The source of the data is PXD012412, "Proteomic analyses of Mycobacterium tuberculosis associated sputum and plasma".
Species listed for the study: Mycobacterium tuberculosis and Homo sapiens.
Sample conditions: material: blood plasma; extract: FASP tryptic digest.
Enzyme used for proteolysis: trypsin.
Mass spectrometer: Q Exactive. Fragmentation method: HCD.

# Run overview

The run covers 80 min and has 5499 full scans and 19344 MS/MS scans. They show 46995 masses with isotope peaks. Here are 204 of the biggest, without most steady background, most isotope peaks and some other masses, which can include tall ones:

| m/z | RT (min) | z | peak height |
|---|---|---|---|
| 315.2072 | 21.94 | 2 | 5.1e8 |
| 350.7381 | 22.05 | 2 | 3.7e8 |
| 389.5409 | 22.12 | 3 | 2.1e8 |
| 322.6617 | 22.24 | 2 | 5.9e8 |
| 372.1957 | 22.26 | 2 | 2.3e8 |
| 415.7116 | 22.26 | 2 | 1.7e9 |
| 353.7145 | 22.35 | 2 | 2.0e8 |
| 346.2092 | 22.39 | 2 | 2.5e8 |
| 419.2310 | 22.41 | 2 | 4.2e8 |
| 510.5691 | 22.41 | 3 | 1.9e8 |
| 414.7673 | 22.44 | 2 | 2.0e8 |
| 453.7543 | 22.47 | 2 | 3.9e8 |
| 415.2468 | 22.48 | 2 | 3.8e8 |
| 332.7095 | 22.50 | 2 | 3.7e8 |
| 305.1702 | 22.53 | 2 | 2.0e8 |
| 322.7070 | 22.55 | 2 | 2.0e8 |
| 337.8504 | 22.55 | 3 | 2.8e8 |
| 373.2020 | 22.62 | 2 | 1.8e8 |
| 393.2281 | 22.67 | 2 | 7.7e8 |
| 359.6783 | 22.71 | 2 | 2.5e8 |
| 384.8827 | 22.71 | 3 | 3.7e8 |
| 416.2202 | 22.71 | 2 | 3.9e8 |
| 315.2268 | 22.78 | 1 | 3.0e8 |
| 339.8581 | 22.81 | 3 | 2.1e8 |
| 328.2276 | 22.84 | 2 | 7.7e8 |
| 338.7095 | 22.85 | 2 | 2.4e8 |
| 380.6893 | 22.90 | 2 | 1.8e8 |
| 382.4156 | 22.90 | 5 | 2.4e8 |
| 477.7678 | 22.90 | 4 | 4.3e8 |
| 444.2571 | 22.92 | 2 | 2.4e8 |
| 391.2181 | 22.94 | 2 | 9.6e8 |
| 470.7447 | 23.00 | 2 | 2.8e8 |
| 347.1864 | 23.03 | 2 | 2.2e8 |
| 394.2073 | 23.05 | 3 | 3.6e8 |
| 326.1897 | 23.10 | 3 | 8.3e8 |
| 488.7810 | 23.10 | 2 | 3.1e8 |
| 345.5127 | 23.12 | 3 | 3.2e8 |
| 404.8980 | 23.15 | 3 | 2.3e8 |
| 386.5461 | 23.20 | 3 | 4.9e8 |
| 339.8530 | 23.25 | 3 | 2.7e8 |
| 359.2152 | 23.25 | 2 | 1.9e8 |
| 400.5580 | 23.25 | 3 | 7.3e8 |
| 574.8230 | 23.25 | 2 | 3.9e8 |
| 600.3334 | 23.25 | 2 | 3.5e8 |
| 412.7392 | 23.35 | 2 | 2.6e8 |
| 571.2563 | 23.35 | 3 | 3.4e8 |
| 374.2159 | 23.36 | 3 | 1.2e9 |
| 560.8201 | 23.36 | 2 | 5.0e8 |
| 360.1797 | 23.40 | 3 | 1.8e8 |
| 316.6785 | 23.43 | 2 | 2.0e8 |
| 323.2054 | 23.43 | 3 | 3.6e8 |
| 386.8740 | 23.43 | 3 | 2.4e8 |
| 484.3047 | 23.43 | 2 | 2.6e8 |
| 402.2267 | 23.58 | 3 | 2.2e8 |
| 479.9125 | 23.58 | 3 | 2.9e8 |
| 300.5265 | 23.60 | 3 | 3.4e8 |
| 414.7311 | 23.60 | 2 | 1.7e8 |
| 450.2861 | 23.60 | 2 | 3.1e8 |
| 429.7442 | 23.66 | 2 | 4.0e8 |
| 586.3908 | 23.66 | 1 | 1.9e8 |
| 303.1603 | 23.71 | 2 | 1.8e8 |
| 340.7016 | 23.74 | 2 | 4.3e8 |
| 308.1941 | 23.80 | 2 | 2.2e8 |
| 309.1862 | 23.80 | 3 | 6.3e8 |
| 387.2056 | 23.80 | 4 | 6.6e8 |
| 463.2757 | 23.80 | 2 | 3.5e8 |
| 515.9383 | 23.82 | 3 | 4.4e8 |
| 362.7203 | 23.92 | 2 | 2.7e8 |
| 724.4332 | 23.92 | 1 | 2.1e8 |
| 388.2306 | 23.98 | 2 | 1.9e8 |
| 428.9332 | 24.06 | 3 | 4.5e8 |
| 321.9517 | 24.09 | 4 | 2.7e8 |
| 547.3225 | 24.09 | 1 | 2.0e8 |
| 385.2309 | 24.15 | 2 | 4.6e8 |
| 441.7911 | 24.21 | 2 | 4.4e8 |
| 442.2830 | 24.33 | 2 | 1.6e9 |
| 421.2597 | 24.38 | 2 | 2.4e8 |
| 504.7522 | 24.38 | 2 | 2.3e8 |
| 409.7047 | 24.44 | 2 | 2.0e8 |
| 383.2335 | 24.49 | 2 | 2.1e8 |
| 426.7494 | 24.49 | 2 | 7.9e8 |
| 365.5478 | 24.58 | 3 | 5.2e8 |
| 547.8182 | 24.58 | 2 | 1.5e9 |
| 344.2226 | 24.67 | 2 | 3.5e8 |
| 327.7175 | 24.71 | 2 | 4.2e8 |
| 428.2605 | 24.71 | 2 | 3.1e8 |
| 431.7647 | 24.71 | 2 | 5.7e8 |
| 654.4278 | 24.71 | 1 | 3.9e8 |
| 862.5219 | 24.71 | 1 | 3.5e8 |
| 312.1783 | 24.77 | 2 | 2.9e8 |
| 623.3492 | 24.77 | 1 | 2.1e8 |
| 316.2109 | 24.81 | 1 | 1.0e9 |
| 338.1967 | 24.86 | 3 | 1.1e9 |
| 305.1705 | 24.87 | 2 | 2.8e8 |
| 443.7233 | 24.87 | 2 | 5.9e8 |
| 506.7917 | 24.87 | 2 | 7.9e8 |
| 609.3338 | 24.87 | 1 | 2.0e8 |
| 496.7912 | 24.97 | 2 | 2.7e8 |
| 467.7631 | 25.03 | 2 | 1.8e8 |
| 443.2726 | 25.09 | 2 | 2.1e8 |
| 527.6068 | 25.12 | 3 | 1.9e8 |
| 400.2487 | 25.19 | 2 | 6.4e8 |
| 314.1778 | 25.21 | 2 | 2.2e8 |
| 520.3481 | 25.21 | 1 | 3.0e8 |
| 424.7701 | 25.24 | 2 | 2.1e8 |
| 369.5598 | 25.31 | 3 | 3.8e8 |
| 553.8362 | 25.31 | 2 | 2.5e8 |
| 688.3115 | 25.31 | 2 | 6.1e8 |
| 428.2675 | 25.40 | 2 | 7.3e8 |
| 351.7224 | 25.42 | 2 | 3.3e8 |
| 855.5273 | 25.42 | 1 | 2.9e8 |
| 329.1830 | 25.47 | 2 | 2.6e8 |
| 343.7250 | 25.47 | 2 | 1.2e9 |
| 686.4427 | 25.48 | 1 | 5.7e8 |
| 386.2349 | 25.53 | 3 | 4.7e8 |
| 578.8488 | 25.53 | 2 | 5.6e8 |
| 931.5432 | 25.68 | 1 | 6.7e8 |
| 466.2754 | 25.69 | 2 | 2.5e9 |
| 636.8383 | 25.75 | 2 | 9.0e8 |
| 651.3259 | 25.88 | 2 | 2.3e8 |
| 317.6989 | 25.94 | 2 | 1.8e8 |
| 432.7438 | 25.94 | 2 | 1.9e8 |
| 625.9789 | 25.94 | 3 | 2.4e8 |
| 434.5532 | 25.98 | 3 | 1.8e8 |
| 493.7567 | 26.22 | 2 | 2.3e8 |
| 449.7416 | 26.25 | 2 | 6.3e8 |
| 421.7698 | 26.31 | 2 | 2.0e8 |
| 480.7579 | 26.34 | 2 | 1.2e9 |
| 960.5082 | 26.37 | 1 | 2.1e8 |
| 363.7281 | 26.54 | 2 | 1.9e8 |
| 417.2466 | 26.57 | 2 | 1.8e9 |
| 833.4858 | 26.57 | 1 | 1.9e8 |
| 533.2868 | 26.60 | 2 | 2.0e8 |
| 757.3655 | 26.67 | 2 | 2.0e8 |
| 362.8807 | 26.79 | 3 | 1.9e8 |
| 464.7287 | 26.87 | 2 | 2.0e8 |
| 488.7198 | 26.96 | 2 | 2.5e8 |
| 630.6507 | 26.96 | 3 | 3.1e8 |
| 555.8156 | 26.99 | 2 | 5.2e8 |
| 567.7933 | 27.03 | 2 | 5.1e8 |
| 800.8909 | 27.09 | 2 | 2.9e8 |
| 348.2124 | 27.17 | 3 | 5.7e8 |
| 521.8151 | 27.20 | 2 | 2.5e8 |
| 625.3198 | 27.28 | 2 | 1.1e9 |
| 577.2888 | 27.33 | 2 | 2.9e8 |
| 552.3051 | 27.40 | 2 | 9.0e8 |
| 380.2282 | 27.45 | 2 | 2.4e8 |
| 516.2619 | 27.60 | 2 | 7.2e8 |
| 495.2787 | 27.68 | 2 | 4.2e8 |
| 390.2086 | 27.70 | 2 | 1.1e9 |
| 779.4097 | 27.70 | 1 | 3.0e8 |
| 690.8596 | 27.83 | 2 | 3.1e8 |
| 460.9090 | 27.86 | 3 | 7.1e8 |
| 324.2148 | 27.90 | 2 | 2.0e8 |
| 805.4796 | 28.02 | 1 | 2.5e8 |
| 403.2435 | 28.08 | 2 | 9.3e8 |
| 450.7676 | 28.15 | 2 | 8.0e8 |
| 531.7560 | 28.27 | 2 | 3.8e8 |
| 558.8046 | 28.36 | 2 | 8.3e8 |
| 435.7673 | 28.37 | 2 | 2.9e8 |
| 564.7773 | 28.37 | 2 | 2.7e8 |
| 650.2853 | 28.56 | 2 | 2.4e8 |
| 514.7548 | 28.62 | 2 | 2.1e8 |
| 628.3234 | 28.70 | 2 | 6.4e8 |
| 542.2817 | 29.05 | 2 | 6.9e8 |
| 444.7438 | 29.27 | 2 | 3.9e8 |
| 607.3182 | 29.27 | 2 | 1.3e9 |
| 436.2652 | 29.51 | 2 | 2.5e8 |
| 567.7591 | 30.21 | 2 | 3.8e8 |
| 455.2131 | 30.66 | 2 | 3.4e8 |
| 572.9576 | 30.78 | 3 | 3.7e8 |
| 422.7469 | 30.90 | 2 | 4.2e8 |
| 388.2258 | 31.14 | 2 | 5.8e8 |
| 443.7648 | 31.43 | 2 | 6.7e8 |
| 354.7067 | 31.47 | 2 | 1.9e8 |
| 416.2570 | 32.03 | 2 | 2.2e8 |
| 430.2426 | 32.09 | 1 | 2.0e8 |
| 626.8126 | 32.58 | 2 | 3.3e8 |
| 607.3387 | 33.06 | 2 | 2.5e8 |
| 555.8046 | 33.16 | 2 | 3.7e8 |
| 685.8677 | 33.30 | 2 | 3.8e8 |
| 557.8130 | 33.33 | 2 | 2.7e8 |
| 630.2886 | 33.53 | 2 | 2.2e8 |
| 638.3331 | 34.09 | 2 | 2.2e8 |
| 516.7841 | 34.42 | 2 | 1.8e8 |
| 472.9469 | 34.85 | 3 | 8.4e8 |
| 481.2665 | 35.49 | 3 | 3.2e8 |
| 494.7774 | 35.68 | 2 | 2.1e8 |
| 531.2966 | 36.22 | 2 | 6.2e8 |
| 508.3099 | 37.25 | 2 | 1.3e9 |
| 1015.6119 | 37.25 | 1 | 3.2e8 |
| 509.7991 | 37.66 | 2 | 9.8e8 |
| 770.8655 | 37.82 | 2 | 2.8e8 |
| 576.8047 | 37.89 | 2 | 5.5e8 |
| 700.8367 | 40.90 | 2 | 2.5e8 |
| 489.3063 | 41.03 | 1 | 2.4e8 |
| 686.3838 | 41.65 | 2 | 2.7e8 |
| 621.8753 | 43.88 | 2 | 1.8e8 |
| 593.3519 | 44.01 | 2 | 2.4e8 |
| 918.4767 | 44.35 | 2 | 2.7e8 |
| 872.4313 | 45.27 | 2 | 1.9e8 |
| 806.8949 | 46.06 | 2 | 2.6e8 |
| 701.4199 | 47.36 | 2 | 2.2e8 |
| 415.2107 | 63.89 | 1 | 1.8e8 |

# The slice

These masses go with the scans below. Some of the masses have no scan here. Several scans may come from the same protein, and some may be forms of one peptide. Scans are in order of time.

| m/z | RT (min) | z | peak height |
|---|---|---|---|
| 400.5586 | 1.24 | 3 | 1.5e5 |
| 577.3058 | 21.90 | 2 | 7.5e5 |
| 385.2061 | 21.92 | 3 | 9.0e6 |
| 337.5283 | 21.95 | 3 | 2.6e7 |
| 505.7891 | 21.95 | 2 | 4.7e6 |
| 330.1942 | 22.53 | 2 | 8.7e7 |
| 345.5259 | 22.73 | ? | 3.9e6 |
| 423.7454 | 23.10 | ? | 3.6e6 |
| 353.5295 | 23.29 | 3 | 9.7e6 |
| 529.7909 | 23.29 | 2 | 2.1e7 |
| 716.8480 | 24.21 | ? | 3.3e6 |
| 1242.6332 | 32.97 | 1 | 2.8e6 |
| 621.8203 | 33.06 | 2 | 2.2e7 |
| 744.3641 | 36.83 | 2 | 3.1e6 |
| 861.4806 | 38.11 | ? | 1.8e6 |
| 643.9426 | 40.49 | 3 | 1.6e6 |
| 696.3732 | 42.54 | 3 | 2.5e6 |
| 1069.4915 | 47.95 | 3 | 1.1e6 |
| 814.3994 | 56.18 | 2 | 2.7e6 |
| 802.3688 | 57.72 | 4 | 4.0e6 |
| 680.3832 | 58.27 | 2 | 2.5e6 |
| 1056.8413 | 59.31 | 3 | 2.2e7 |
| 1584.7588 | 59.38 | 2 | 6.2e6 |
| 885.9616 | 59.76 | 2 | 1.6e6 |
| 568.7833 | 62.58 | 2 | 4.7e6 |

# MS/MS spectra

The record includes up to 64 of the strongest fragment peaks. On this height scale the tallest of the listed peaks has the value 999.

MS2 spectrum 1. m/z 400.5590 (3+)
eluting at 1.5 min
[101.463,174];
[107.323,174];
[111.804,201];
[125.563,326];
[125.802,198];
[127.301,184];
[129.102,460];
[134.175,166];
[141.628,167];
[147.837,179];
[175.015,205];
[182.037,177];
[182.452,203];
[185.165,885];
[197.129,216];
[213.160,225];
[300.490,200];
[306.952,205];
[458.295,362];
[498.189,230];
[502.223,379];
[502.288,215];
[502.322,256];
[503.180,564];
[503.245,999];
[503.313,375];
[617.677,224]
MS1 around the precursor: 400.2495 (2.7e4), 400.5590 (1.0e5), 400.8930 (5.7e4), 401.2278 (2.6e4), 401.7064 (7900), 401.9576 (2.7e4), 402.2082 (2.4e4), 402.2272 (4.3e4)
Best match: none found

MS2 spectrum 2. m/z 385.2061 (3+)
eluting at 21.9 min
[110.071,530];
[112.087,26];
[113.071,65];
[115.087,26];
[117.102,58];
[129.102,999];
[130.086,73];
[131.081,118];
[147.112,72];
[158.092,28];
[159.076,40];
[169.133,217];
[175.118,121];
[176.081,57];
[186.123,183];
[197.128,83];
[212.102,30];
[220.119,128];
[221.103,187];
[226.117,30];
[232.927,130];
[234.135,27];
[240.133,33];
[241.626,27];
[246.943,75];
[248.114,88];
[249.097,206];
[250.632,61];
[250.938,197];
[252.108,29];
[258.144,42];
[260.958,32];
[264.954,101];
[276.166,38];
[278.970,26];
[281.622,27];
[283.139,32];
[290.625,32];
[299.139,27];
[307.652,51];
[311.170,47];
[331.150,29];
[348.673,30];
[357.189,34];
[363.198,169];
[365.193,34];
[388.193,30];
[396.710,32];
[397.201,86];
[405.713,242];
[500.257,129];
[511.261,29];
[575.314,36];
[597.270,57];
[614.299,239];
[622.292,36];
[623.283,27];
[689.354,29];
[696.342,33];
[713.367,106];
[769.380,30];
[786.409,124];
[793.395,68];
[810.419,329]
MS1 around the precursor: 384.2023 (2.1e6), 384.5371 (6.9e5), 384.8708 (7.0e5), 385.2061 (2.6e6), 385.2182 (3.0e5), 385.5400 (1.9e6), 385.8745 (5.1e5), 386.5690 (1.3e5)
Best match: ASGKPVNHSTR - 0.99
Identified fragments:
imm H: 110.071
imm R-NH3: 112.087
a(2): 131.081
y(1)-NH3: 158.092
b(2): 159.076
int. PV-CO: 169.133
y(1): 175.118
int. GK: 186.123
int. PV: 197.128
y(4)-H2O++: 241.626
y(4)++: 250.632
int. NH: 252.108
y(2): 276.166
y(5)-NH3++: 299.139
y(5)++: 307.652
int. PVN: 311.170
y(6)-NH3++: 348.673
y(6)++: 357.189
y(3): 363.198
y(7)-H2O++: 396.710
y(7)-NH3++: 397.201
y(7)++: 405.713
y(4): 500.257
y(5)-NH3: 597.270
y(5): 614.299
y(6)-NH3: 696.342
y(6): 713.367
y(7)-NH3: 793.395
y(7): 810.419

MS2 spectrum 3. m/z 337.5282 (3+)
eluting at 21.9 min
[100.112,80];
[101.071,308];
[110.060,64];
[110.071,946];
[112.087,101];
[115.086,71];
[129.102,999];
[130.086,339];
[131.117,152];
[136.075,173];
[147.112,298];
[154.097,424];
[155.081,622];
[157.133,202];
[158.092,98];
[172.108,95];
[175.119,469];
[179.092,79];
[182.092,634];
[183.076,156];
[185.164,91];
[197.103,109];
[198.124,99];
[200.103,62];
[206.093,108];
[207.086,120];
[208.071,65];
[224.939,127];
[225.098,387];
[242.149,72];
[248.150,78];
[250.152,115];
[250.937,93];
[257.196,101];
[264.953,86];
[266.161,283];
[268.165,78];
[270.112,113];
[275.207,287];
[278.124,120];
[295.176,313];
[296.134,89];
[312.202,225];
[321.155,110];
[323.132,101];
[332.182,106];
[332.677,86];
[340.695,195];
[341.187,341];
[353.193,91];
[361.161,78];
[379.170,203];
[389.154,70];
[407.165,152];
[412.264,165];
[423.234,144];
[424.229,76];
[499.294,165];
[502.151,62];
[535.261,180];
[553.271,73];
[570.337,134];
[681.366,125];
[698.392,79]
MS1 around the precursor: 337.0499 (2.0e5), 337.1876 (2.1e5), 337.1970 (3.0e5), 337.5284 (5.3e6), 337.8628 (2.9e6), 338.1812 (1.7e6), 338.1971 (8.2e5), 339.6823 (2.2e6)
Best match: QAIQASHKK - 0.99
Identified fragments:
a(1): 101.071
imm H: 110.071
y(1)-H2O: 129.102
y(1)-NH3: 130.086
y(1): 147.112
a(2): 172.108
b(2)-H2O: 182.092
b(2)-NH3: 183.076
int. SH-CO: 197.103
y(3)-NH3++: 198.124
b(2): 200.103
int. SH-H2O: 207.086
int. SH: 225.098
int. IQ: 242.149
y(4)++: 250.152
y(2)-H2O: 257.196
int. HK: 266.161
y(2): 275.207
int. ASH-H2O: 278.124
b(3)-H2O: 295.176
int. ASH: 296.134
y(6)-H2O++: 340.695
y(6)-NH3++: 341.187
int. SHK: 353.193
y(3): 412.264
b(4)-H2O: 423.234
int. ASHK: 424.229
y(4): 499.294
y(5): 570.337
y(6)-NH3: 681.366
y(6): 698.392

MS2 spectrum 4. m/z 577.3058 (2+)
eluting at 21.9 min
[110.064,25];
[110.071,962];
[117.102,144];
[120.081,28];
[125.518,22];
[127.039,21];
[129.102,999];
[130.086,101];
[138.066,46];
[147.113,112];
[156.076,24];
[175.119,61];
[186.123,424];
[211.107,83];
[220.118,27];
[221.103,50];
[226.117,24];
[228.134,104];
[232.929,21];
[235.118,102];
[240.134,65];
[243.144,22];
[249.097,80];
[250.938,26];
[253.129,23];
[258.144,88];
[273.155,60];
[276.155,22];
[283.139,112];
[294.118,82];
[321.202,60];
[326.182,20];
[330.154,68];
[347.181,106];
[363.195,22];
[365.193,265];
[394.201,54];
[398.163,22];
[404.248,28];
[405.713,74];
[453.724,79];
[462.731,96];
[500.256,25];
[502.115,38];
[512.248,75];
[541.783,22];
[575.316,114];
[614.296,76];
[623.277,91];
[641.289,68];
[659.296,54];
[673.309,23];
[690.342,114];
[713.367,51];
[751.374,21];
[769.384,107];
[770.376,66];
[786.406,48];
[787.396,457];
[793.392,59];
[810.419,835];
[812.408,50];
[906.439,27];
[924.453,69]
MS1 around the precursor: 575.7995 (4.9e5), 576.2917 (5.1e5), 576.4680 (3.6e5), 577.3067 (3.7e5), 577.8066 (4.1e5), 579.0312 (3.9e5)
The same neutral mass as scan 2, at another charge and at about the same time. Shared peaks include scan 2's y(1), y(3), y(4), y(5), y(6), y(7) and y(7)++.
Best match: ASGKPVNHSTR - 0.99
Identified fragments:
imm H: 110.071
y(1): 175.119
int. SGK: 273.155
b(4)-H2O: 326.182
y(3): 363.195
y(7)++: 405.713
y(4): 500.256
y(10)++: 541.783
y(5): 614.296
y(6): 713.367
y(7)-NH3: 793.392
y(7): 810.419

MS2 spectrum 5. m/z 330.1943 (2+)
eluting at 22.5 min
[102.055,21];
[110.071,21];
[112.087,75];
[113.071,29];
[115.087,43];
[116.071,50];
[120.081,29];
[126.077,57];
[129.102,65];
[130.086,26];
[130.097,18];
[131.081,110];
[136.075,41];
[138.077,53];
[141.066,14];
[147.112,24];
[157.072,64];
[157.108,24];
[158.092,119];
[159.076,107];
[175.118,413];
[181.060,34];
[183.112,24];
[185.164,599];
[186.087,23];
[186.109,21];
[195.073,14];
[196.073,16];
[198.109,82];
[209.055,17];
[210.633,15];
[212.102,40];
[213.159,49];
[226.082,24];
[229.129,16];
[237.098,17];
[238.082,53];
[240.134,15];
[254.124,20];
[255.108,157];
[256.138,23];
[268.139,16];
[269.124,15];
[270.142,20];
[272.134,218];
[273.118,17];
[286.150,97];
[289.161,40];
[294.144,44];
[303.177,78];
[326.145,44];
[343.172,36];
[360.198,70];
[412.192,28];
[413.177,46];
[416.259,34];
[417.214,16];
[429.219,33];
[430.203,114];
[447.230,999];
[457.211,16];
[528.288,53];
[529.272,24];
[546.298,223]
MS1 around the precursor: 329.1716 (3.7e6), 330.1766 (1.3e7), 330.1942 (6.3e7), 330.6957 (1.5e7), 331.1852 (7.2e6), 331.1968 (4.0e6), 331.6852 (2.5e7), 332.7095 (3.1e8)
Best match: unassigned

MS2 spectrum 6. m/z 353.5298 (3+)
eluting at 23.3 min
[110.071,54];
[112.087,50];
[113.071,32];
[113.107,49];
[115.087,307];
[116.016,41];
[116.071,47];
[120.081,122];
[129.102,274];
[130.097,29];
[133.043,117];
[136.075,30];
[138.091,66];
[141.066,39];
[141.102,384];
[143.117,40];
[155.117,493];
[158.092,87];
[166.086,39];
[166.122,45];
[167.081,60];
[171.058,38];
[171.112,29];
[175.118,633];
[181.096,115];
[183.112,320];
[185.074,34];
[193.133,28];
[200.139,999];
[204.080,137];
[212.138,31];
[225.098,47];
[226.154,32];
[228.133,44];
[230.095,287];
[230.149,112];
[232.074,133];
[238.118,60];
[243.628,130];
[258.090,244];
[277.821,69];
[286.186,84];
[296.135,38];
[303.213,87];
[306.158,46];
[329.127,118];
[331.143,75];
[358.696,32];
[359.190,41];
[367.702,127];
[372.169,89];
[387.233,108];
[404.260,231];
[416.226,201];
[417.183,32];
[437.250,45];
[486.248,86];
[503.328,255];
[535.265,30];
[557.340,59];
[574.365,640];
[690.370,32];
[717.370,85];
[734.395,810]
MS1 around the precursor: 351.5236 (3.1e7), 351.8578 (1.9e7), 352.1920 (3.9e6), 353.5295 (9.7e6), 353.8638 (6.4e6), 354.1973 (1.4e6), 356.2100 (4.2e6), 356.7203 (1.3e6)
Best match: NIPC(cam)AVTKR - 0.99
Identified fragments:
imm R-NH3: 112.087
imm C(cam): 133.043
int. AV-CO: 143.117
y(1)-NH3: 158.092
int. AV: 171.112
y(1): 175.118
a(2): 200.139
int. C(cam)A-CO: 204.080
int. TK-H2O: 212.138
b(2): 228.133
int. PC(cam)-CO: 230.095
int. TK: 230.149
int. C(cam)A: 232.074
int. PC(cam): 258.090
y(7)+++: 277.821
y(2)-NH3: 286.186
y(2): 303.213
int. PC(cam)A: 329.127
int. C(cam)AV: 331.143
y(6)-H2O++: 358.696
y(6)-NH3++: 359.190
y(6)++: 367.702
y(3)-NH3: 387.233
y(3): 404.260
y(7)++: 416.226
y(4): 503.328
y(5)-NH3: 557.340
y(5): 574.365
y(6)-NH3: 717.370
y(6): 734.395

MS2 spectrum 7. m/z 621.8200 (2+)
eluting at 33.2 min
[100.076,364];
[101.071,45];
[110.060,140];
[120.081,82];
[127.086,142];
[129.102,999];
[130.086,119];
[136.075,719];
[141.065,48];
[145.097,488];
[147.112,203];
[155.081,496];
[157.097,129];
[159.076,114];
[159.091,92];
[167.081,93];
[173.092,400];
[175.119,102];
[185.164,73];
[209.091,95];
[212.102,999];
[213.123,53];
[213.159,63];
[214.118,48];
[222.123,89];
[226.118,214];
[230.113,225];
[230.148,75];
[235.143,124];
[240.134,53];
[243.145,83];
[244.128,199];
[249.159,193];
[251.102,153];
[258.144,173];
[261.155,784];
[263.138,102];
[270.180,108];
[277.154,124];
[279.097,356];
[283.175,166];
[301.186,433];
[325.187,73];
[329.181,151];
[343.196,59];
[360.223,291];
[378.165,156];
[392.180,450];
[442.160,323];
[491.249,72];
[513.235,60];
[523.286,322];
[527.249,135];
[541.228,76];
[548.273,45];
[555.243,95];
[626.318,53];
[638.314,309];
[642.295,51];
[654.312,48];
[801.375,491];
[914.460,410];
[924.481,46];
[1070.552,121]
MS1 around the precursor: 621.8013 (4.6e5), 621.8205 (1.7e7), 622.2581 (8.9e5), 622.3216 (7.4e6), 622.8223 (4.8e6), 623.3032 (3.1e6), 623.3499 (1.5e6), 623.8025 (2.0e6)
Best match: ATGVLYDYVNK - 0.99
Identified fragments:
y(1)-H2O: 129.102
y(1)-NH3: 130.086
imm Y: 136.075
int. TG-H2O: 141.065
a(2): 145.097
y(1): 147.112
b(2)-H2O: 155.081
int. GV: 157.097
int. TG: 159.076
b(2): 173.092
int. VL-CO: 185.164
b(3)-H2O: 212.102
int. VL: 213.159
int. VN: 214.118
b(3): 230.113
int. YV-CO: 235.143
int. TGV-H2O: 240.134
y(2)-H2O: 243.145
y(2)-NH3: 244.128
int. LY-CO: 249.159
int. YD-CO: 251.102
int. TGV: 258.144
y(2): 261.155
int. YV: 263.138
int. GVL: 270.180
int. LY: 277.154
int. YD: 279.097
a(4): 301.186
b(4): 329.181
y(3)-NH3: 343.196
y(3): 360.223
int. DYV: 378.165
int. LYD: 392.180
int. YDY: 442.160
int. VLYD: 491.249
y(4): 523.286
int. YDYV: 541.228
int. LYDY: 555.243
y(5): 638.314
y(6): 801.375
y(7): 914.460
y(9): 1070.552

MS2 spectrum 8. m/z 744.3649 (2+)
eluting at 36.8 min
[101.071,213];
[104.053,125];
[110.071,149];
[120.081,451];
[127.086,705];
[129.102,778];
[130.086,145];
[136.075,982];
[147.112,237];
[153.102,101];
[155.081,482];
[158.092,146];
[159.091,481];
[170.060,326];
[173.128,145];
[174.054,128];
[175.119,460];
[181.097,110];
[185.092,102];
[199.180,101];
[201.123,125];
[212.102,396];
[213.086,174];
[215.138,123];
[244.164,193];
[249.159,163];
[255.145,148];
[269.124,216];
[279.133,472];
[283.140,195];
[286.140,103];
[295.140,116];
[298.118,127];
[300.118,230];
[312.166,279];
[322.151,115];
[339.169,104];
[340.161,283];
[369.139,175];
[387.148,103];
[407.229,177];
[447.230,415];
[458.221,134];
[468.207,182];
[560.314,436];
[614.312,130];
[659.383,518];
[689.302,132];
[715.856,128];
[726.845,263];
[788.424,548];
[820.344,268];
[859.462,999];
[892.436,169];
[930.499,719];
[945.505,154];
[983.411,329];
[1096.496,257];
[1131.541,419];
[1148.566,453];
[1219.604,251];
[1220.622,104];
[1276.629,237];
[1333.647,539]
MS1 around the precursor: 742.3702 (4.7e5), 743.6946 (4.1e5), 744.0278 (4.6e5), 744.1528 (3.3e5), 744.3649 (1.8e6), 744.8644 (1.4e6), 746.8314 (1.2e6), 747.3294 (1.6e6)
Best match: GPGGAW(diox)AAEVISNAR - 0.90
Identified fragments:
a(2): 127.086
b(2): 155.081
y(1)-NH3: 158.092
imm W: 159.091
int. IS-CO: 173.128
y(1): 175.119
int. IS: 201.123
b(3): 212.102
b(4): 269.124
int. PGGA: 283.140
a(5): 312.166
b(5)-H2O: 322.151
b(5): 340.161
y(4): 447.230
y(5): 560.314
y(6): 659.383
y(14)++: 715.856
y(7): 788.424
y(8): 859.462
y(9): 930.499
y(10)-NH3: 1131.541
y(10): 1148.566
y(11): 1219.604
y(12): 1276.629
y(13): 1333.647

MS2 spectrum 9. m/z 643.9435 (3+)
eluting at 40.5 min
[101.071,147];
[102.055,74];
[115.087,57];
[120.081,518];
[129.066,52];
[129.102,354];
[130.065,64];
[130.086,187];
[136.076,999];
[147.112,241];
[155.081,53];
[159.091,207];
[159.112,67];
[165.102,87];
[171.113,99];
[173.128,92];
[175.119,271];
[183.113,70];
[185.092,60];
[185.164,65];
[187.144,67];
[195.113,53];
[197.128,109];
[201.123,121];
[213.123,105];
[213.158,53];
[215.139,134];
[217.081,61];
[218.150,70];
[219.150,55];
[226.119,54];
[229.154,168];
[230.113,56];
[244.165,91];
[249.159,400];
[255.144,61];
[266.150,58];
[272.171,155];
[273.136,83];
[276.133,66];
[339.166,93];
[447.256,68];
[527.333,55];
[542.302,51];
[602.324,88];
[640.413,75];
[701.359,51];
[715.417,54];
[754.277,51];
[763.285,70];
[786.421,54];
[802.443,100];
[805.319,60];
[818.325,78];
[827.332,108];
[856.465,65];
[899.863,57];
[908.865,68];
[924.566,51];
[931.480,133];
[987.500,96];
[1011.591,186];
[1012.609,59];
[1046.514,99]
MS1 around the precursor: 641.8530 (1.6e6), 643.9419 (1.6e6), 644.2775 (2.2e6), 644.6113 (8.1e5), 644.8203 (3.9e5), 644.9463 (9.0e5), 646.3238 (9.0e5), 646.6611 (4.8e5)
Best match: LYGSEAFATDFQDSAAAK plus a calcium ion in place of two protons (+37.947 Da), site not determined - 0.40; or none of these - 0.60
Identified fragments:
imm Q: 101.071
imm F: 120.081
y(1)-H2O: 129.102
y(1)-NH3: 130.086
imm Y: 136.076
y(1): 147.112
y(2)-NH3: 201.123
y(2): 218.150
int. SAA: 230.113
a(2): 249.159
y(5): 447.256
y(16)-H2O++: 818.325
y(16)++: 827.332
y(17)-H2O++: 899.863
y(17)++: 908.865

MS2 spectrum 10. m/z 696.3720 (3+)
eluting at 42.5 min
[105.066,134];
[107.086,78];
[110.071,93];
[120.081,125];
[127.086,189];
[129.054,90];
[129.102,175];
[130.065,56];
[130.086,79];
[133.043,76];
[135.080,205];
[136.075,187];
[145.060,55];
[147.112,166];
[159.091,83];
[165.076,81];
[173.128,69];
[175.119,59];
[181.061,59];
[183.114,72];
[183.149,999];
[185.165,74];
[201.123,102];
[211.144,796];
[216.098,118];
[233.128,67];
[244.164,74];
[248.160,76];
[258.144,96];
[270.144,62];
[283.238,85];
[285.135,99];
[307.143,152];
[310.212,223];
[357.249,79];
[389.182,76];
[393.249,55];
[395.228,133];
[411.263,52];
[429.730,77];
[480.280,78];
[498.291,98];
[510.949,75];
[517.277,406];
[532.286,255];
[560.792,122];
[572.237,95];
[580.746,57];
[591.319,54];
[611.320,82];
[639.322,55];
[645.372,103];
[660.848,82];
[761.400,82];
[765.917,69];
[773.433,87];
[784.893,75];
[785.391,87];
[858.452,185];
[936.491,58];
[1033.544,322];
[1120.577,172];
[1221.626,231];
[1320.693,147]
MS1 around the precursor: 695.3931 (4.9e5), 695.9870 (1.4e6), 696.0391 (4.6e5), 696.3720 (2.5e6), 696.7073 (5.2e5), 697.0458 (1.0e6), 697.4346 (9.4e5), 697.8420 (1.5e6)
Best match: ERTGIPIVTSPYQIHFTK - 0.90
Identified fragments:
imm H: 110.071
imm F: 120.081
y(1)-H2O: 129.102
y(1)-NH3: 130.086
imm Y: 136.075
y(1): 147.112
y(2): 248.160
int. PIV: 310.212
int. PYQ: 389.182
y(3): 395.228
int. PIVT: 411.263
int. PIVTS: 498.291
y(8)++: 517.277
y(4): 532.286
y(9)++: 560.792
y(10)++: 611.320
int. PYQIH: 639.322
y(5): 645.372
y(11)++: 660.848
y(13)++: 765.917
y(6): 773.433
y(7): 936.491
y(8): 1033.544
y(9): 1120.577
y(10): 1221.626
y(11): 1320.693

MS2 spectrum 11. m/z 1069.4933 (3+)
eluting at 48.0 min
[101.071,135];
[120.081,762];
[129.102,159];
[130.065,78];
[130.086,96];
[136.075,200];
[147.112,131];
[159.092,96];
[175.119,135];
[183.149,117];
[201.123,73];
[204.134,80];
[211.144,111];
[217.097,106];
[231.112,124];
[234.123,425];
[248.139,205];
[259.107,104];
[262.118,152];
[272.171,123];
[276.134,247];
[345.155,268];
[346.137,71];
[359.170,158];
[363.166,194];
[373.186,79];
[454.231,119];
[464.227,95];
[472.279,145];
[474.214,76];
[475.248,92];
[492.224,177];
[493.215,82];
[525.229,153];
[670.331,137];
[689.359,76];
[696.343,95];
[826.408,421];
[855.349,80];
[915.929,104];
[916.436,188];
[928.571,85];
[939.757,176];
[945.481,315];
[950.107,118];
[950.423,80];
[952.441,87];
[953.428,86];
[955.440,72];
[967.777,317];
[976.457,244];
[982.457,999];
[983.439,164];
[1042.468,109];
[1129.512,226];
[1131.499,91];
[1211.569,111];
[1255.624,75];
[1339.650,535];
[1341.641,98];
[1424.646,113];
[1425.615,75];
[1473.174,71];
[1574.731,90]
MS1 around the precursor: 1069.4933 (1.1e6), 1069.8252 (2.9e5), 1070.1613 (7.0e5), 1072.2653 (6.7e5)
Best match: NFPPSQDASGDLYTTSSQLTLPATQC(cam)LAGK with a potassium ion in place of a proton (+37.956 Da) (unlocalised) - 0.40; or none of these - 0.60
Identified fragments:
imm Q: 101.071
imm F: 120.081
y(1)-H2O: 129.102
y(1)-NH3: 130.086
imm Y: 136.075
y(1): 147.112
y(2): 204.134
a(2): 234.123
b(2): 262.118
b(3): 359.170
int. PPSQD: 525.229
y(9): 945.481
y(27)+++: 950.107
y(28)+++: 982.457
y(27)++: 1424.646
y(28)++: 1473.174

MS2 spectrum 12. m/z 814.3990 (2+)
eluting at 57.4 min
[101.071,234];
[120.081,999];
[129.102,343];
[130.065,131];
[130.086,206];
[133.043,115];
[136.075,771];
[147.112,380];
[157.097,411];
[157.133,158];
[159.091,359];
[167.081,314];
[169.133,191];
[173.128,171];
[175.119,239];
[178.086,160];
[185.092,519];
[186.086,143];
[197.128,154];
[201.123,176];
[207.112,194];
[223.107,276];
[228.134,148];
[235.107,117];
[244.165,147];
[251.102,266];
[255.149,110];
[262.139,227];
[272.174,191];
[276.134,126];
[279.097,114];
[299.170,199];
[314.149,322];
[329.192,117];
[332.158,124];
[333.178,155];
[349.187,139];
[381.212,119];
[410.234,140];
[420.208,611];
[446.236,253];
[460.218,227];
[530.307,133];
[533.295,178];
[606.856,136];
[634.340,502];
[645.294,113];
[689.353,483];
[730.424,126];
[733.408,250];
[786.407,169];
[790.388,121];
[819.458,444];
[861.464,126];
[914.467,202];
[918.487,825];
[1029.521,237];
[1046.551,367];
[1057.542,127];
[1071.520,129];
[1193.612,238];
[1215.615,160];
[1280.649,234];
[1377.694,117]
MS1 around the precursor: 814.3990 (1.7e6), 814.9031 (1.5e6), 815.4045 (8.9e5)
Best match: YSPSFQGQVTISADK - 0.99
Identified fragments:
imm Q: 101.071
imm F: 120.081
y(1)-H2O: 129.102
y(1)-NH3: 130.086
imm Y: 136.075
y(1): 147.112
int. SP-CO: 157.097
int. SP-H2O: 167.081
int. VT-CO: 173.128
int. SP: 185.092
int. QG: 186.086
int. VT: 201.123
int. SF-CO: 207.112
a(2): 223.107
int. QV: 228.134
int. SF: 235.107
b(2): 251.102
y(2): 262.139
int. FQ: 276.134
int. PSF-H2O: 314.149
int. PSF: 332.158
y(3): 333.178
y(4): 420.208
int. PSFQ: 460.218
y(5): 533.295
y(6): 634.340
int. PSFQGQ: 645.294
y(13)++: 689.353
y(7): 733.408
y(8): 861.464
y(9): 918.487
y(10)-NH3: 1029.521
y(10): 1046.551
y(11): 1193.612
y(12): 1280.649
y(13): 1377.694

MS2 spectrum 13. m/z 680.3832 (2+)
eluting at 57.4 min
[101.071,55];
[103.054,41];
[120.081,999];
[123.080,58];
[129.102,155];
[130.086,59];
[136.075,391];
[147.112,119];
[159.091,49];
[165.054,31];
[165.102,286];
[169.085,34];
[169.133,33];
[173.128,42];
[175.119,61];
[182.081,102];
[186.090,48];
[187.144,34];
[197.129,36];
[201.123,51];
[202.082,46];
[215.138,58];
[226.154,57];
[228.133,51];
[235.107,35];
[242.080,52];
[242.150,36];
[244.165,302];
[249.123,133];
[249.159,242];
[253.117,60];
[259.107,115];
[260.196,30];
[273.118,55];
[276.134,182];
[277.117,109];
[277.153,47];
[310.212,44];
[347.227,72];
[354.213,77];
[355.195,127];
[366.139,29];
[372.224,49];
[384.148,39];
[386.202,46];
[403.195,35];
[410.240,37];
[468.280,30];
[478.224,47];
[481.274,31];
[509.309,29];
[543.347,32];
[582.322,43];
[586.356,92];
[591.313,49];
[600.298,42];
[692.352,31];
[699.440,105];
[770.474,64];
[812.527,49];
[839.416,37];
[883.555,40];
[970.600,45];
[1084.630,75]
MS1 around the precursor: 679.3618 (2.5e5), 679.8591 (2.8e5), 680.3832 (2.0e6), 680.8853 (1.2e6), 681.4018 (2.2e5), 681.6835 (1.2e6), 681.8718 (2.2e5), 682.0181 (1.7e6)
Best match: FQNSAILTIQPK - 0.99
Identified fragments:
imm Q: 101.071
imm F: 120.081
y(1)-H2O: 129.102
y(1)-NH3: 130.086
y(1): 147.112
int. LT-CO: 187.144
int. LT-H2O: 197.129
int. NS: 202.082
int. LT: 215.138
y(2)-H2O: 226.154
int. IQ: 242.150
y(2): 244.165
b(2)-NH3: 259.107
int. NSA: 273.118
b(2): 276.134
y(3)-H2O: 354.213
y(3)-NH3: 355.195
y(3): 372.224
int. NSAI: 386.202
y(4)-NH3: 468.280
y(5): 586.356
y(6): 699.440
y(7): 812.527
y(8): 883.555
y(9): 970.600
y(10): 1084.630

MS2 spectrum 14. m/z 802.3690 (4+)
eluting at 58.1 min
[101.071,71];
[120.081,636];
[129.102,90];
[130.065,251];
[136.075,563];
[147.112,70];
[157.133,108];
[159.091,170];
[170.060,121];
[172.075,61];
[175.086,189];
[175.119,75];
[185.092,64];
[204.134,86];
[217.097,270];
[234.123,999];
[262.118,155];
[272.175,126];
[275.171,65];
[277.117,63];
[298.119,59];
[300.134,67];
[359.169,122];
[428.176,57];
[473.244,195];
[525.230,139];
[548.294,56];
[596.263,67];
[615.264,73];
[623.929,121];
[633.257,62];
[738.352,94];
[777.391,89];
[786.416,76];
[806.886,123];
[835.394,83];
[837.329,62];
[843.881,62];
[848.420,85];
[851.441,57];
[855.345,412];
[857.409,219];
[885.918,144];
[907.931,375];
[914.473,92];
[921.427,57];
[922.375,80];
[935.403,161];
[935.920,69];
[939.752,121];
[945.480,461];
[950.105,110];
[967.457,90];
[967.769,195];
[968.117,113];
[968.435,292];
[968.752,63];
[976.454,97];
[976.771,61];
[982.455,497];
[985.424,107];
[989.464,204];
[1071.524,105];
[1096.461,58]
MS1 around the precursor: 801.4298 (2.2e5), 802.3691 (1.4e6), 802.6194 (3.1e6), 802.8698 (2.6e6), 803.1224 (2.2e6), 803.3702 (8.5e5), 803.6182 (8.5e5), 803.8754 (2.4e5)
Best match: no reliable match

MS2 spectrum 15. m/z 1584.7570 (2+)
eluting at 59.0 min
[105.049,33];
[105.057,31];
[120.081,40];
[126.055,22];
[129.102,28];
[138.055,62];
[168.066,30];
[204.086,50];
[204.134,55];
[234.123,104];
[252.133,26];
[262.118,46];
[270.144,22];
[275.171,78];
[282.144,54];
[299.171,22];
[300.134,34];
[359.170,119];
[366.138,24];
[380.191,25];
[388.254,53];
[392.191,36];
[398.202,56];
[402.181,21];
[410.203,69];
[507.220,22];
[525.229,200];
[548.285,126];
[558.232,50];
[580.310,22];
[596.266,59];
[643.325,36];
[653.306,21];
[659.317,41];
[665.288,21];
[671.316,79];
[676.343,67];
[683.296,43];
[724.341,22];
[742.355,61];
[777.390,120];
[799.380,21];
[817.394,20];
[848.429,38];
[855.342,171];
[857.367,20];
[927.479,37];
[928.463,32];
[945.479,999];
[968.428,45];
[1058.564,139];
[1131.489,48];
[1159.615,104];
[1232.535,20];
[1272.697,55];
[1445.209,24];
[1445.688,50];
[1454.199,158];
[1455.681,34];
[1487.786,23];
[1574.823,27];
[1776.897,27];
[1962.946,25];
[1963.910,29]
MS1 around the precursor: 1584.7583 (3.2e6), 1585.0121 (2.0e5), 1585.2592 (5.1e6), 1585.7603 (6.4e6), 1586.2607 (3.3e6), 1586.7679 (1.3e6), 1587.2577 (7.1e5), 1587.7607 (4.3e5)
Best match: NFPPSQDASGDLYTTSSQLTLPATQC(cam)LAGK - 0.95
Identified fragments:
imm F: 120.081
y(1)-H2O: 129.102
y(2): 204.134
a(2): 234.123
int. PAT-H2O: 252.133
b(2): 262.118
int. PAT: 270.144
y(3): 275.171
int. PPS: 282.144
b(3): 359.170
y(4): 388.254
int. PATQ: 398.202
int. QC(cam)L: 402.181
int. PPSQ: 410.203
int. PPSQD: 525.229
y(5): 548.285
int. PATQC(cam): 558.232
int. PPSQDA: 596.266
b(6)-H2O: 653.306
y(6)-NH3: 659.317
b(6): 671.316
y(6): 676.343
y(7): 777.390
y(8): 848.429
y(9): 945.479
y(10): 1058.564
y(11): 1159.615
y(12): 1272.697
y(28)-H2O++: 1445.209
y(28)-NH3++: 1445.688
y(28)++: 1454.199
y(14): 1487.786
y(15): 1574.823
y(17): 1776.897

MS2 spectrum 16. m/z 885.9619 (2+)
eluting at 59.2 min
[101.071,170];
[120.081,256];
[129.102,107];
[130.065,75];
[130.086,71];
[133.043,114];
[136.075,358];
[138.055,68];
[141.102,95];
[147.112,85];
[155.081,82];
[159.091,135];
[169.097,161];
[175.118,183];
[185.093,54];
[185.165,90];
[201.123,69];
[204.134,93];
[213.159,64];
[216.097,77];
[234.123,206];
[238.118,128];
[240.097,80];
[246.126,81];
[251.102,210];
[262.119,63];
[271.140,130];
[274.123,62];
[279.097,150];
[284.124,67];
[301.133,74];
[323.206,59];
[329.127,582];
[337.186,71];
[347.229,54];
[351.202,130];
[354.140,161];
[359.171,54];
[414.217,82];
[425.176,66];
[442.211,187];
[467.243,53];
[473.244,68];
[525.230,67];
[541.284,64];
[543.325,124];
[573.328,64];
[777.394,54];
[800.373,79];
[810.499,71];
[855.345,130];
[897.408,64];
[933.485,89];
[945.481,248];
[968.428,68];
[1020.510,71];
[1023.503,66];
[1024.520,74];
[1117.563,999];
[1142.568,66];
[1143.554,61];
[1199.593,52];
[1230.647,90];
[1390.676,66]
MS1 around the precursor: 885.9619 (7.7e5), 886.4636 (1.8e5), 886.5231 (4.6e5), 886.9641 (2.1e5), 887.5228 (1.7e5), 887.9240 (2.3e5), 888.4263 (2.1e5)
Best match: VIPAC(cam)LPSPNYVVADR - 0.90
Identified fragments:
imm C(cam): 133.043
imm Y: 136.075
y(1): 175.118
a(2): 185.165
b(2): 213.159
int. PAC(cam): 329.127
int. IPAC(cam): 442.211
y(8)++: 467.243
b(5): 541.284
y(8): 933.485
y(9): 1020.510
y(10): 1117.563
y(11): 1230.647
y(12): 1390.676

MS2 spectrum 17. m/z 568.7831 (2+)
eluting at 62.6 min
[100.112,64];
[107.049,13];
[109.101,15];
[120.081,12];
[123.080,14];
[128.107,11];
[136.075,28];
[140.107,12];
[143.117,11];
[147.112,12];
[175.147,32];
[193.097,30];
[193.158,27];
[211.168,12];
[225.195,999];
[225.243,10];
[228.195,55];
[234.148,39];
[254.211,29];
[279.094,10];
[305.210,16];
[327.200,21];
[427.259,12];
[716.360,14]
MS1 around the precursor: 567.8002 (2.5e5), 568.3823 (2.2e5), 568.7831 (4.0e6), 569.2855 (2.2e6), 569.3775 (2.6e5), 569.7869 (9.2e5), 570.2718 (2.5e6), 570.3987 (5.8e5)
Best match: GYSIFSYATK - 0.60; or none of these - 0.40
Identified fragments:
imm F: 120.081
imm Y: 136.075
y(1): 147.112
a(2): 193.097
y(6): 716.360

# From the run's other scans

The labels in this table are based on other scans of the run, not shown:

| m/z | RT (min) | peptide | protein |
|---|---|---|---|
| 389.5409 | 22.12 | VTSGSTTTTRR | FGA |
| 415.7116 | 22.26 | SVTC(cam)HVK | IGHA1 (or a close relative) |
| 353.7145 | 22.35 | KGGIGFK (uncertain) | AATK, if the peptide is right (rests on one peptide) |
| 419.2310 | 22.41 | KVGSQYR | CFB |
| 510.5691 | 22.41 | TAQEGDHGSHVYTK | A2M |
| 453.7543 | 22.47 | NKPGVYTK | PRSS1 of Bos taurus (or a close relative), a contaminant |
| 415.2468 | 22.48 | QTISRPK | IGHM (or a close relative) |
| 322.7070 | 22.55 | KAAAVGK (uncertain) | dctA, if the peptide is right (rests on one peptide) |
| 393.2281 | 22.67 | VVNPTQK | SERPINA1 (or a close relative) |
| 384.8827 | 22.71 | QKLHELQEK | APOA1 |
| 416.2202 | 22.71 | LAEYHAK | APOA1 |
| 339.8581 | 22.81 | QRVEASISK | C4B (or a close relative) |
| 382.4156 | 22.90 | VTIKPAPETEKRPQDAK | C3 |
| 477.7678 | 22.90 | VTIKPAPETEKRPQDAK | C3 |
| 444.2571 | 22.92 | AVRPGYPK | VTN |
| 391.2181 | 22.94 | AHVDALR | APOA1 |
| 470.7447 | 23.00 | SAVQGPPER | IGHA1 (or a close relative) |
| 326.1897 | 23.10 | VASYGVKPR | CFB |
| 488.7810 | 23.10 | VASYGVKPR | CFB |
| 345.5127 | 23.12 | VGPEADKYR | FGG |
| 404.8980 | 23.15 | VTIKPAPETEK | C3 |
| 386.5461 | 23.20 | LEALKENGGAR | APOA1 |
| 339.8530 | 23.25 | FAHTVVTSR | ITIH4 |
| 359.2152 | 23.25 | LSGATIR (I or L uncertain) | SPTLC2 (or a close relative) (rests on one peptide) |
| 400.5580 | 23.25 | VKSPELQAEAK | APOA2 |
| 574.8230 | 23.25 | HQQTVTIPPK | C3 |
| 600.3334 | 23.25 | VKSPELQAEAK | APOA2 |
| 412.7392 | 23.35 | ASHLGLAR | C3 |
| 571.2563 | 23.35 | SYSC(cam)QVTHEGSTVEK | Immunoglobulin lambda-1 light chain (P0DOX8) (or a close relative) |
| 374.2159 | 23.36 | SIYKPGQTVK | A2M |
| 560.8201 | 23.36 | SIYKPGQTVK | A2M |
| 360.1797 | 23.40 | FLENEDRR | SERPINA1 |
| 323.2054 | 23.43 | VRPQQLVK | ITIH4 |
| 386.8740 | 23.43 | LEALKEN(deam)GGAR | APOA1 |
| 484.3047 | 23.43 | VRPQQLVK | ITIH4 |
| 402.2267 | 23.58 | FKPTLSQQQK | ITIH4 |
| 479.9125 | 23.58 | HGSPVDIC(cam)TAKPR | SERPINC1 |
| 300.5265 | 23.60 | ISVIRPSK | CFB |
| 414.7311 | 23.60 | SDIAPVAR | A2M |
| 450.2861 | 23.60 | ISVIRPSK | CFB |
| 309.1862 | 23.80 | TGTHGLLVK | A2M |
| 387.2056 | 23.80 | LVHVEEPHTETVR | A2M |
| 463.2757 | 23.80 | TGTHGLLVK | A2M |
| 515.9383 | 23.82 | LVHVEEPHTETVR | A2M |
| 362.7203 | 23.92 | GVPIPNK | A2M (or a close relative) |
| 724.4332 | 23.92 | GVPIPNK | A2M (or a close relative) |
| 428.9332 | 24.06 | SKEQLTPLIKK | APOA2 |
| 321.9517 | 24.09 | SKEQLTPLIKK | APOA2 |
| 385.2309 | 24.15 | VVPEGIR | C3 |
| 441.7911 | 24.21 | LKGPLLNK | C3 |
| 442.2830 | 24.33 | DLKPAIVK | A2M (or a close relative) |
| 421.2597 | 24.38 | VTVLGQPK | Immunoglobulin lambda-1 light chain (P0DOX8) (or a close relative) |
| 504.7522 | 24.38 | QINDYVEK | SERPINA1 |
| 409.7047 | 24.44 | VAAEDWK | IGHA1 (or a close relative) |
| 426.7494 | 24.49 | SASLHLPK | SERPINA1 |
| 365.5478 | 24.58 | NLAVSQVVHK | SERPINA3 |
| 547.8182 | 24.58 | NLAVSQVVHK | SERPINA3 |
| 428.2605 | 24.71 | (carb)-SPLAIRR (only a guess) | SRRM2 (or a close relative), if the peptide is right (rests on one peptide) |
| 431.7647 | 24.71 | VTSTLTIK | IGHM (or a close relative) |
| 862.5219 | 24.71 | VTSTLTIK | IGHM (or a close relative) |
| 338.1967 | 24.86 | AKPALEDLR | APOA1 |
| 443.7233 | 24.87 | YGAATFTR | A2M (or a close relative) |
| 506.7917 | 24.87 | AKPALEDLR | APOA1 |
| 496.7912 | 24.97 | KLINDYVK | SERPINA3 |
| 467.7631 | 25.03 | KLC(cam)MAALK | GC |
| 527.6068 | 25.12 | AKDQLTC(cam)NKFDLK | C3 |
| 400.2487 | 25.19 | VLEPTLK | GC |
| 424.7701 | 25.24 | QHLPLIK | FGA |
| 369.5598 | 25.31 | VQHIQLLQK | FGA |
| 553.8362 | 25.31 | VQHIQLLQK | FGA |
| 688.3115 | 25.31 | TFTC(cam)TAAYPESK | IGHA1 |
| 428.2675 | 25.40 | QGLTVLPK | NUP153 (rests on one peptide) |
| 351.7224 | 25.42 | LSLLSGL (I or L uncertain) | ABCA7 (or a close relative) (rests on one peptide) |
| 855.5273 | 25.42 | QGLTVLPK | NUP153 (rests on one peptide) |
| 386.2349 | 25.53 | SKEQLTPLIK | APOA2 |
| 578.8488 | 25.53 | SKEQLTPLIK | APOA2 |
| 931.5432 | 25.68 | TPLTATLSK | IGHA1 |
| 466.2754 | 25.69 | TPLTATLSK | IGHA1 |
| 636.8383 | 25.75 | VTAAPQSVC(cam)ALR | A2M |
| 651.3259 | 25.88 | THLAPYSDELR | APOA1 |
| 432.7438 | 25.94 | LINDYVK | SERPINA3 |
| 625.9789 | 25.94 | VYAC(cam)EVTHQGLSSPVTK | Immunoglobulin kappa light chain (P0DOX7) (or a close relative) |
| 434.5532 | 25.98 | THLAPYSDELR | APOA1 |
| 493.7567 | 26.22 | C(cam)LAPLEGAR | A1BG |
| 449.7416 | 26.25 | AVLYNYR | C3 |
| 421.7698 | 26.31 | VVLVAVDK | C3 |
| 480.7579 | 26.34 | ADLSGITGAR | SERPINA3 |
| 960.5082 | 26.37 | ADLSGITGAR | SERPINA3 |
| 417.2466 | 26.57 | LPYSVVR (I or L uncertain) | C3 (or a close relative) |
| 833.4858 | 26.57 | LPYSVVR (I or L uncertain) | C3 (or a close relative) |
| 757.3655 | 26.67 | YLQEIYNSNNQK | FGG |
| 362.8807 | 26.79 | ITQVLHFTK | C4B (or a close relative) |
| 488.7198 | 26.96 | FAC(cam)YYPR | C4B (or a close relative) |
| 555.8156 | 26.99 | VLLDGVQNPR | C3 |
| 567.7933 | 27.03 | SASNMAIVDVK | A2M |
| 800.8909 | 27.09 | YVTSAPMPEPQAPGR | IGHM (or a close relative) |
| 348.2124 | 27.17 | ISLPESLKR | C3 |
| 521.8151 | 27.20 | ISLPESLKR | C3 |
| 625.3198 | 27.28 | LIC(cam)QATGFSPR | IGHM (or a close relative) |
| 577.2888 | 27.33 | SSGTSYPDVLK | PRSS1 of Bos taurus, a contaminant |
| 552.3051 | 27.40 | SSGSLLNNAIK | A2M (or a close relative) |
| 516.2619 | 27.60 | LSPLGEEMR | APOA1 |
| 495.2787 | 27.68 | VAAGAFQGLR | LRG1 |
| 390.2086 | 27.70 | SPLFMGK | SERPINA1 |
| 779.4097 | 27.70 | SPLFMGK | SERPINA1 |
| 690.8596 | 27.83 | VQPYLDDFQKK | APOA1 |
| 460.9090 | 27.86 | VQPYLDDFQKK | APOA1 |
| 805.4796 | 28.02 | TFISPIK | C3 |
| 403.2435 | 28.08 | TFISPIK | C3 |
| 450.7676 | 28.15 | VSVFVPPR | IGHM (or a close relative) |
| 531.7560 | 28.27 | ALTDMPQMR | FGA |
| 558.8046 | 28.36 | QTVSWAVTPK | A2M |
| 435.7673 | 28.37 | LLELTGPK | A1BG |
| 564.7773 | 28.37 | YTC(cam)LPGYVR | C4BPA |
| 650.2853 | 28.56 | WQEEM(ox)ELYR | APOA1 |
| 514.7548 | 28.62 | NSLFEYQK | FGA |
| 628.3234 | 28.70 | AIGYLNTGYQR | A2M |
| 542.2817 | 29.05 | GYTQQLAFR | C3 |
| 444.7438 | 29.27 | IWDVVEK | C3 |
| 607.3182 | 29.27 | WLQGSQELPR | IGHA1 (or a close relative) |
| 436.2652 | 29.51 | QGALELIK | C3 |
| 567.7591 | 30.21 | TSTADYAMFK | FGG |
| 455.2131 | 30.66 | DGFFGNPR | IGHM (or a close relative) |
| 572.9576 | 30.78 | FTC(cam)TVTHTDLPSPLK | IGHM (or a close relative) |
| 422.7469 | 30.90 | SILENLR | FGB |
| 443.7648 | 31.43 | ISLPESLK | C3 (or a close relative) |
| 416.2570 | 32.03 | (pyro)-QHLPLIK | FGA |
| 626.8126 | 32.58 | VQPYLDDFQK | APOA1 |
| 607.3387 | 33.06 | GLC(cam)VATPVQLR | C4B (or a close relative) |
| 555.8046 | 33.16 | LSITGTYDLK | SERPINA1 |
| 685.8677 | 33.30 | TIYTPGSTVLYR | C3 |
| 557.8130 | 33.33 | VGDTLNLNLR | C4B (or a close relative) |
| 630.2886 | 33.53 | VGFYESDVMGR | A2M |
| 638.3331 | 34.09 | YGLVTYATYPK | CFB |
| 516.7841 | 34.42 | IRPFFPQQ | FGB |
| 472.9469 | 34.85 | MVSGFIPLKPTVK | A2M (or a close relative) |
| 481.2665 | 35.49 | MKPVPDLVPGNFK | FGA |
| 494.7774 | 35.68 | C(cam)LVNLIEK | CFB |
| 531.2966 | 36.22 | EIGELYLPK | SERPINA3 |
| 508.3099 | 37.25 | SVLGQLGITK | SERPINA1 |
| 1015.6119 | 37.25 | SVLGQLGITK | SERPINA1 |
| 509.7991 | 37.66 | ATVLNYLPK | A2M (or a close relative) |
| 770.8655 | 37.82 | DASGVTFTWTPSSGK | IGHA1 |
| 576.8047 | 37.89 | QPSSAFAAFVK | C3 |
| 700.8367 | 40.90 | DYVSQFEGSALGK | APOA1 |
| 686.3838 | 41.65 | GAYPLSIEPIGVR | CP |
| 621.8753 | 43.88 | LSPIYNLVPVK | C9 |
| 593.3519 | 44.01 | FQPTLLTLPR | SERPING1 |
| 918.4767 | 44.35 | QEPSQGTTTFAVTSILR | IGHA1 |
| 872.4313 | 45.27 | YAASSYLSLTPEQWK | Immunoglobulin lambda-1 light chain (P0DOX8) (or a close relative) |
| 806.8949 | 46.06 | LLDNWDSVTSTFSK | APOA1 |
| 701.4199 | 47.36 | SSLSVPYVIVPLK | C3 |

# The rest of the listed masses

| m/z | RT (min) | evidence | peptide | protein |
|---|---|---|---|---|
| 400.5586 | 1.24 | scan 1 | unknown | - |
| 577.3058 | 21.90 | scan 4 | ASGKPVNHSTR | Immunoglobulin epsilon heavy chain (P0DOX4) (or a close relative) |
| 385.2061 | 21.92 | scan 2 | ASGKPVNHSTR | Immunoglobulin epsilon heavy chain (P0DOX4) (or a close relative) |
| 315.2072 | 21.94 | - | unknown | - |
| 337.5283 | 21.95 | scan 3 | QAIQASHKK | C6 |
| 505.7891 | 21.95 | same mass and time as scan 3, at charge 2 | QAIQASHKK | C6 |
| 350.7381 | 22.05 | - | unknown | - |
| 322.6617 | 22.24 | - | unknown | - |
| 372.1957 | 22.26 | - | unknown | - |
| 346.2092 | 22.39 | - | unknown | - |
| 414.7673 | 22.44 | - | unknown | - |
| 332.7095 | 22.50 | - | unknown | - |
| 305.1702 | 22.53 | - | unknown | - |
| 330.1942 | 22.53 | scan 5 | unknown | - |
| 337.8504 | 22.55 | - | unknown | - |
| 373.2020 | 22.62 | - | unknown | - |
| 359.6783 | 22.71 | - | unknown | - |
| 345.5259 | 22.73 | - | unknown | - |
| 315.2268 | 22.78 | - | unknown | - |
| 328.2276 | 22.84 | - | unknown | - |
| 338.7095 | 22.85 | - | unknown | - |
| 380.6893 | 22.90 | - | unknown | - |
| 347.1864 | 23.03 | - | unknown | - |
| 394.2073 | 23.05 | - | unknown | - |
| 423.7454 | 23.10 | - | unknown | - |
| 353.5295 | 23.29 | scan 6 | NIPC(cam)AVTKR | C6 |
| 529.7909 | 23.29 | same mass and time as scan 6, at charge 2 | NIPC(cam)AVTKR | C6 |
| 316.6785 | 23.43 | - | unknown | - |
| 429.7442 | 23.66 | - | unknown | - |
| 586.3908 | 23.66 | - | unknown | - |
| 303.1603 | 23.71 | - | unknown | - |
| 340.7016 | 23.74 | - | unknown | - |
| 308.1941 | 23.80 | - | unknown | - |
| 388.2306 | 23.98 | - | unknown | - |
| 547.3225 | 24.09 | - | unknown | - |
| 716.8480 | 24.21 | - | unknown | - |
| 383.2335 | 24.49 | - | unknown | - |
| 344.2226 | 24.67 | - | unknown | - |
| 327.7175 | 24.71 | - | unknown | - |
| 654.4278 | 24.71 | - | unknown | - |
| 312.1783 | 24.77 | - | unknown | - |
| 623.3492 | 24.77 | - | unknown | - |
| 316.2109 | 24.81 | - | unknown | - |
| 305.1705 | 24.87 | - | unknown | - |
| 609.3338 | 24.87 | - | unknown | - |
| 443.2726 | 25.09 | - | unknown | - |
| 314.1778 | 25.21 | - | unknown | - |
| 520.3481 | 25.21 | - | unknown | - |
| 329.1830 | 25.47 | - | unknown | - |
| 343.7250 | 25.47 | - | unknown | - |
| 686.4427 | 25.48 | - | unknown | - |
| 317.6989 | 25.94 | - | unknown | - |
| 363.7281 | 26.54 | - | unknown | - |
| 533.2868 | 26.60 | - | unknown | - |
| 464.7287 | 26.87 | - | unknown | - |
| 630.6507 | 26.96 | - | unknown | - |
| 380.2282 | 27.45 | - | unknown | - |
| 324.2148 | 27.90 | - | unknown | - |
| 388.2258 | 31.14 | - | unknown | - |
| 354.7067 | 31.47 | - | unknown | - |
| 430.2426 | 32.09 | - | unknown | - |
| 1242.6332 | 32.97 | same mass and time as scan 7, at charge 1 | ATGVLYDYVNK | APOB |
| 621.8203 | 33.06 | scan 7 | ATGVLYDYVNK | APOB |
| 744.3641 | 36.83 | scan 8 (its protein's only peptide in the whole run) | GPGGAW(diox)AAEVISNAR | SAA2 (rests on one peptide) |
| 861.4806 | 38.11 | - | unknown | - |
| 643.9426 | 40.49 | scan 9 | LYGSEAFATDFQDSAAAK, carrying a calcium ion in place of two protons (+37.947 Da) at an undetermined site (only a guess) | SERPINA3, if the peptide is right |
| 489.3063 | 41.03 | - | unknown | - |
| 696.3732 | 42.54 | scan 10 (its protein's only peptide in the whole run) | ERTGIPIVTSPYQIHFTK | C3 of Bos taurus, a contaminant (rests on one peptide) |
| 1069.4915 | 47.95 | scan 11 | NFPPSQDASGDLYTTSSQLTLPATQC(cam)LAGK plus a potassium ion in place of a proton (+37.956 Da), site not determined (only a guess) | IGHA1, if the peptide is right |
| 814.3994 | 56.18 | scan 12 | YSPSFQGQVTISADK | IGHV5-51 |
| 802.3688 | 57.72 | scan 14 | unknown | - |
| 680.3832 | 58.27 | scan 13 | FQNSAILTIQPK | C5 |
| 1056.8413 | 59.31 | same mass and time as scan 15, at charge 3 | NFPPSQDASGDLYTTSSQLTLPATQC(cam)LAGK | IGHA1 |
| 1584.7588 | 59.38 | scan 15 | NFPPSQDASGDLYTTSSQLTLPATQC(cam)LAGK | IGHA1 |
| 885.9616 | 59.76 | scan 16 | VIPAC(cam)LPSPNYVVADR | PLG |
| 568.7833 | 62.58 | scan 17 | GYSIFSYATK (uncertain) | CRP, if the peptide is right |
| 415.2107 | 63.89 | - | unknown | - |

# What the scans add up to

- Scans 3 and 6: 2 peptides of Complement component C6 (C6, P13671). These scans cover residues 301-309 and 496-504 of its 934 residues.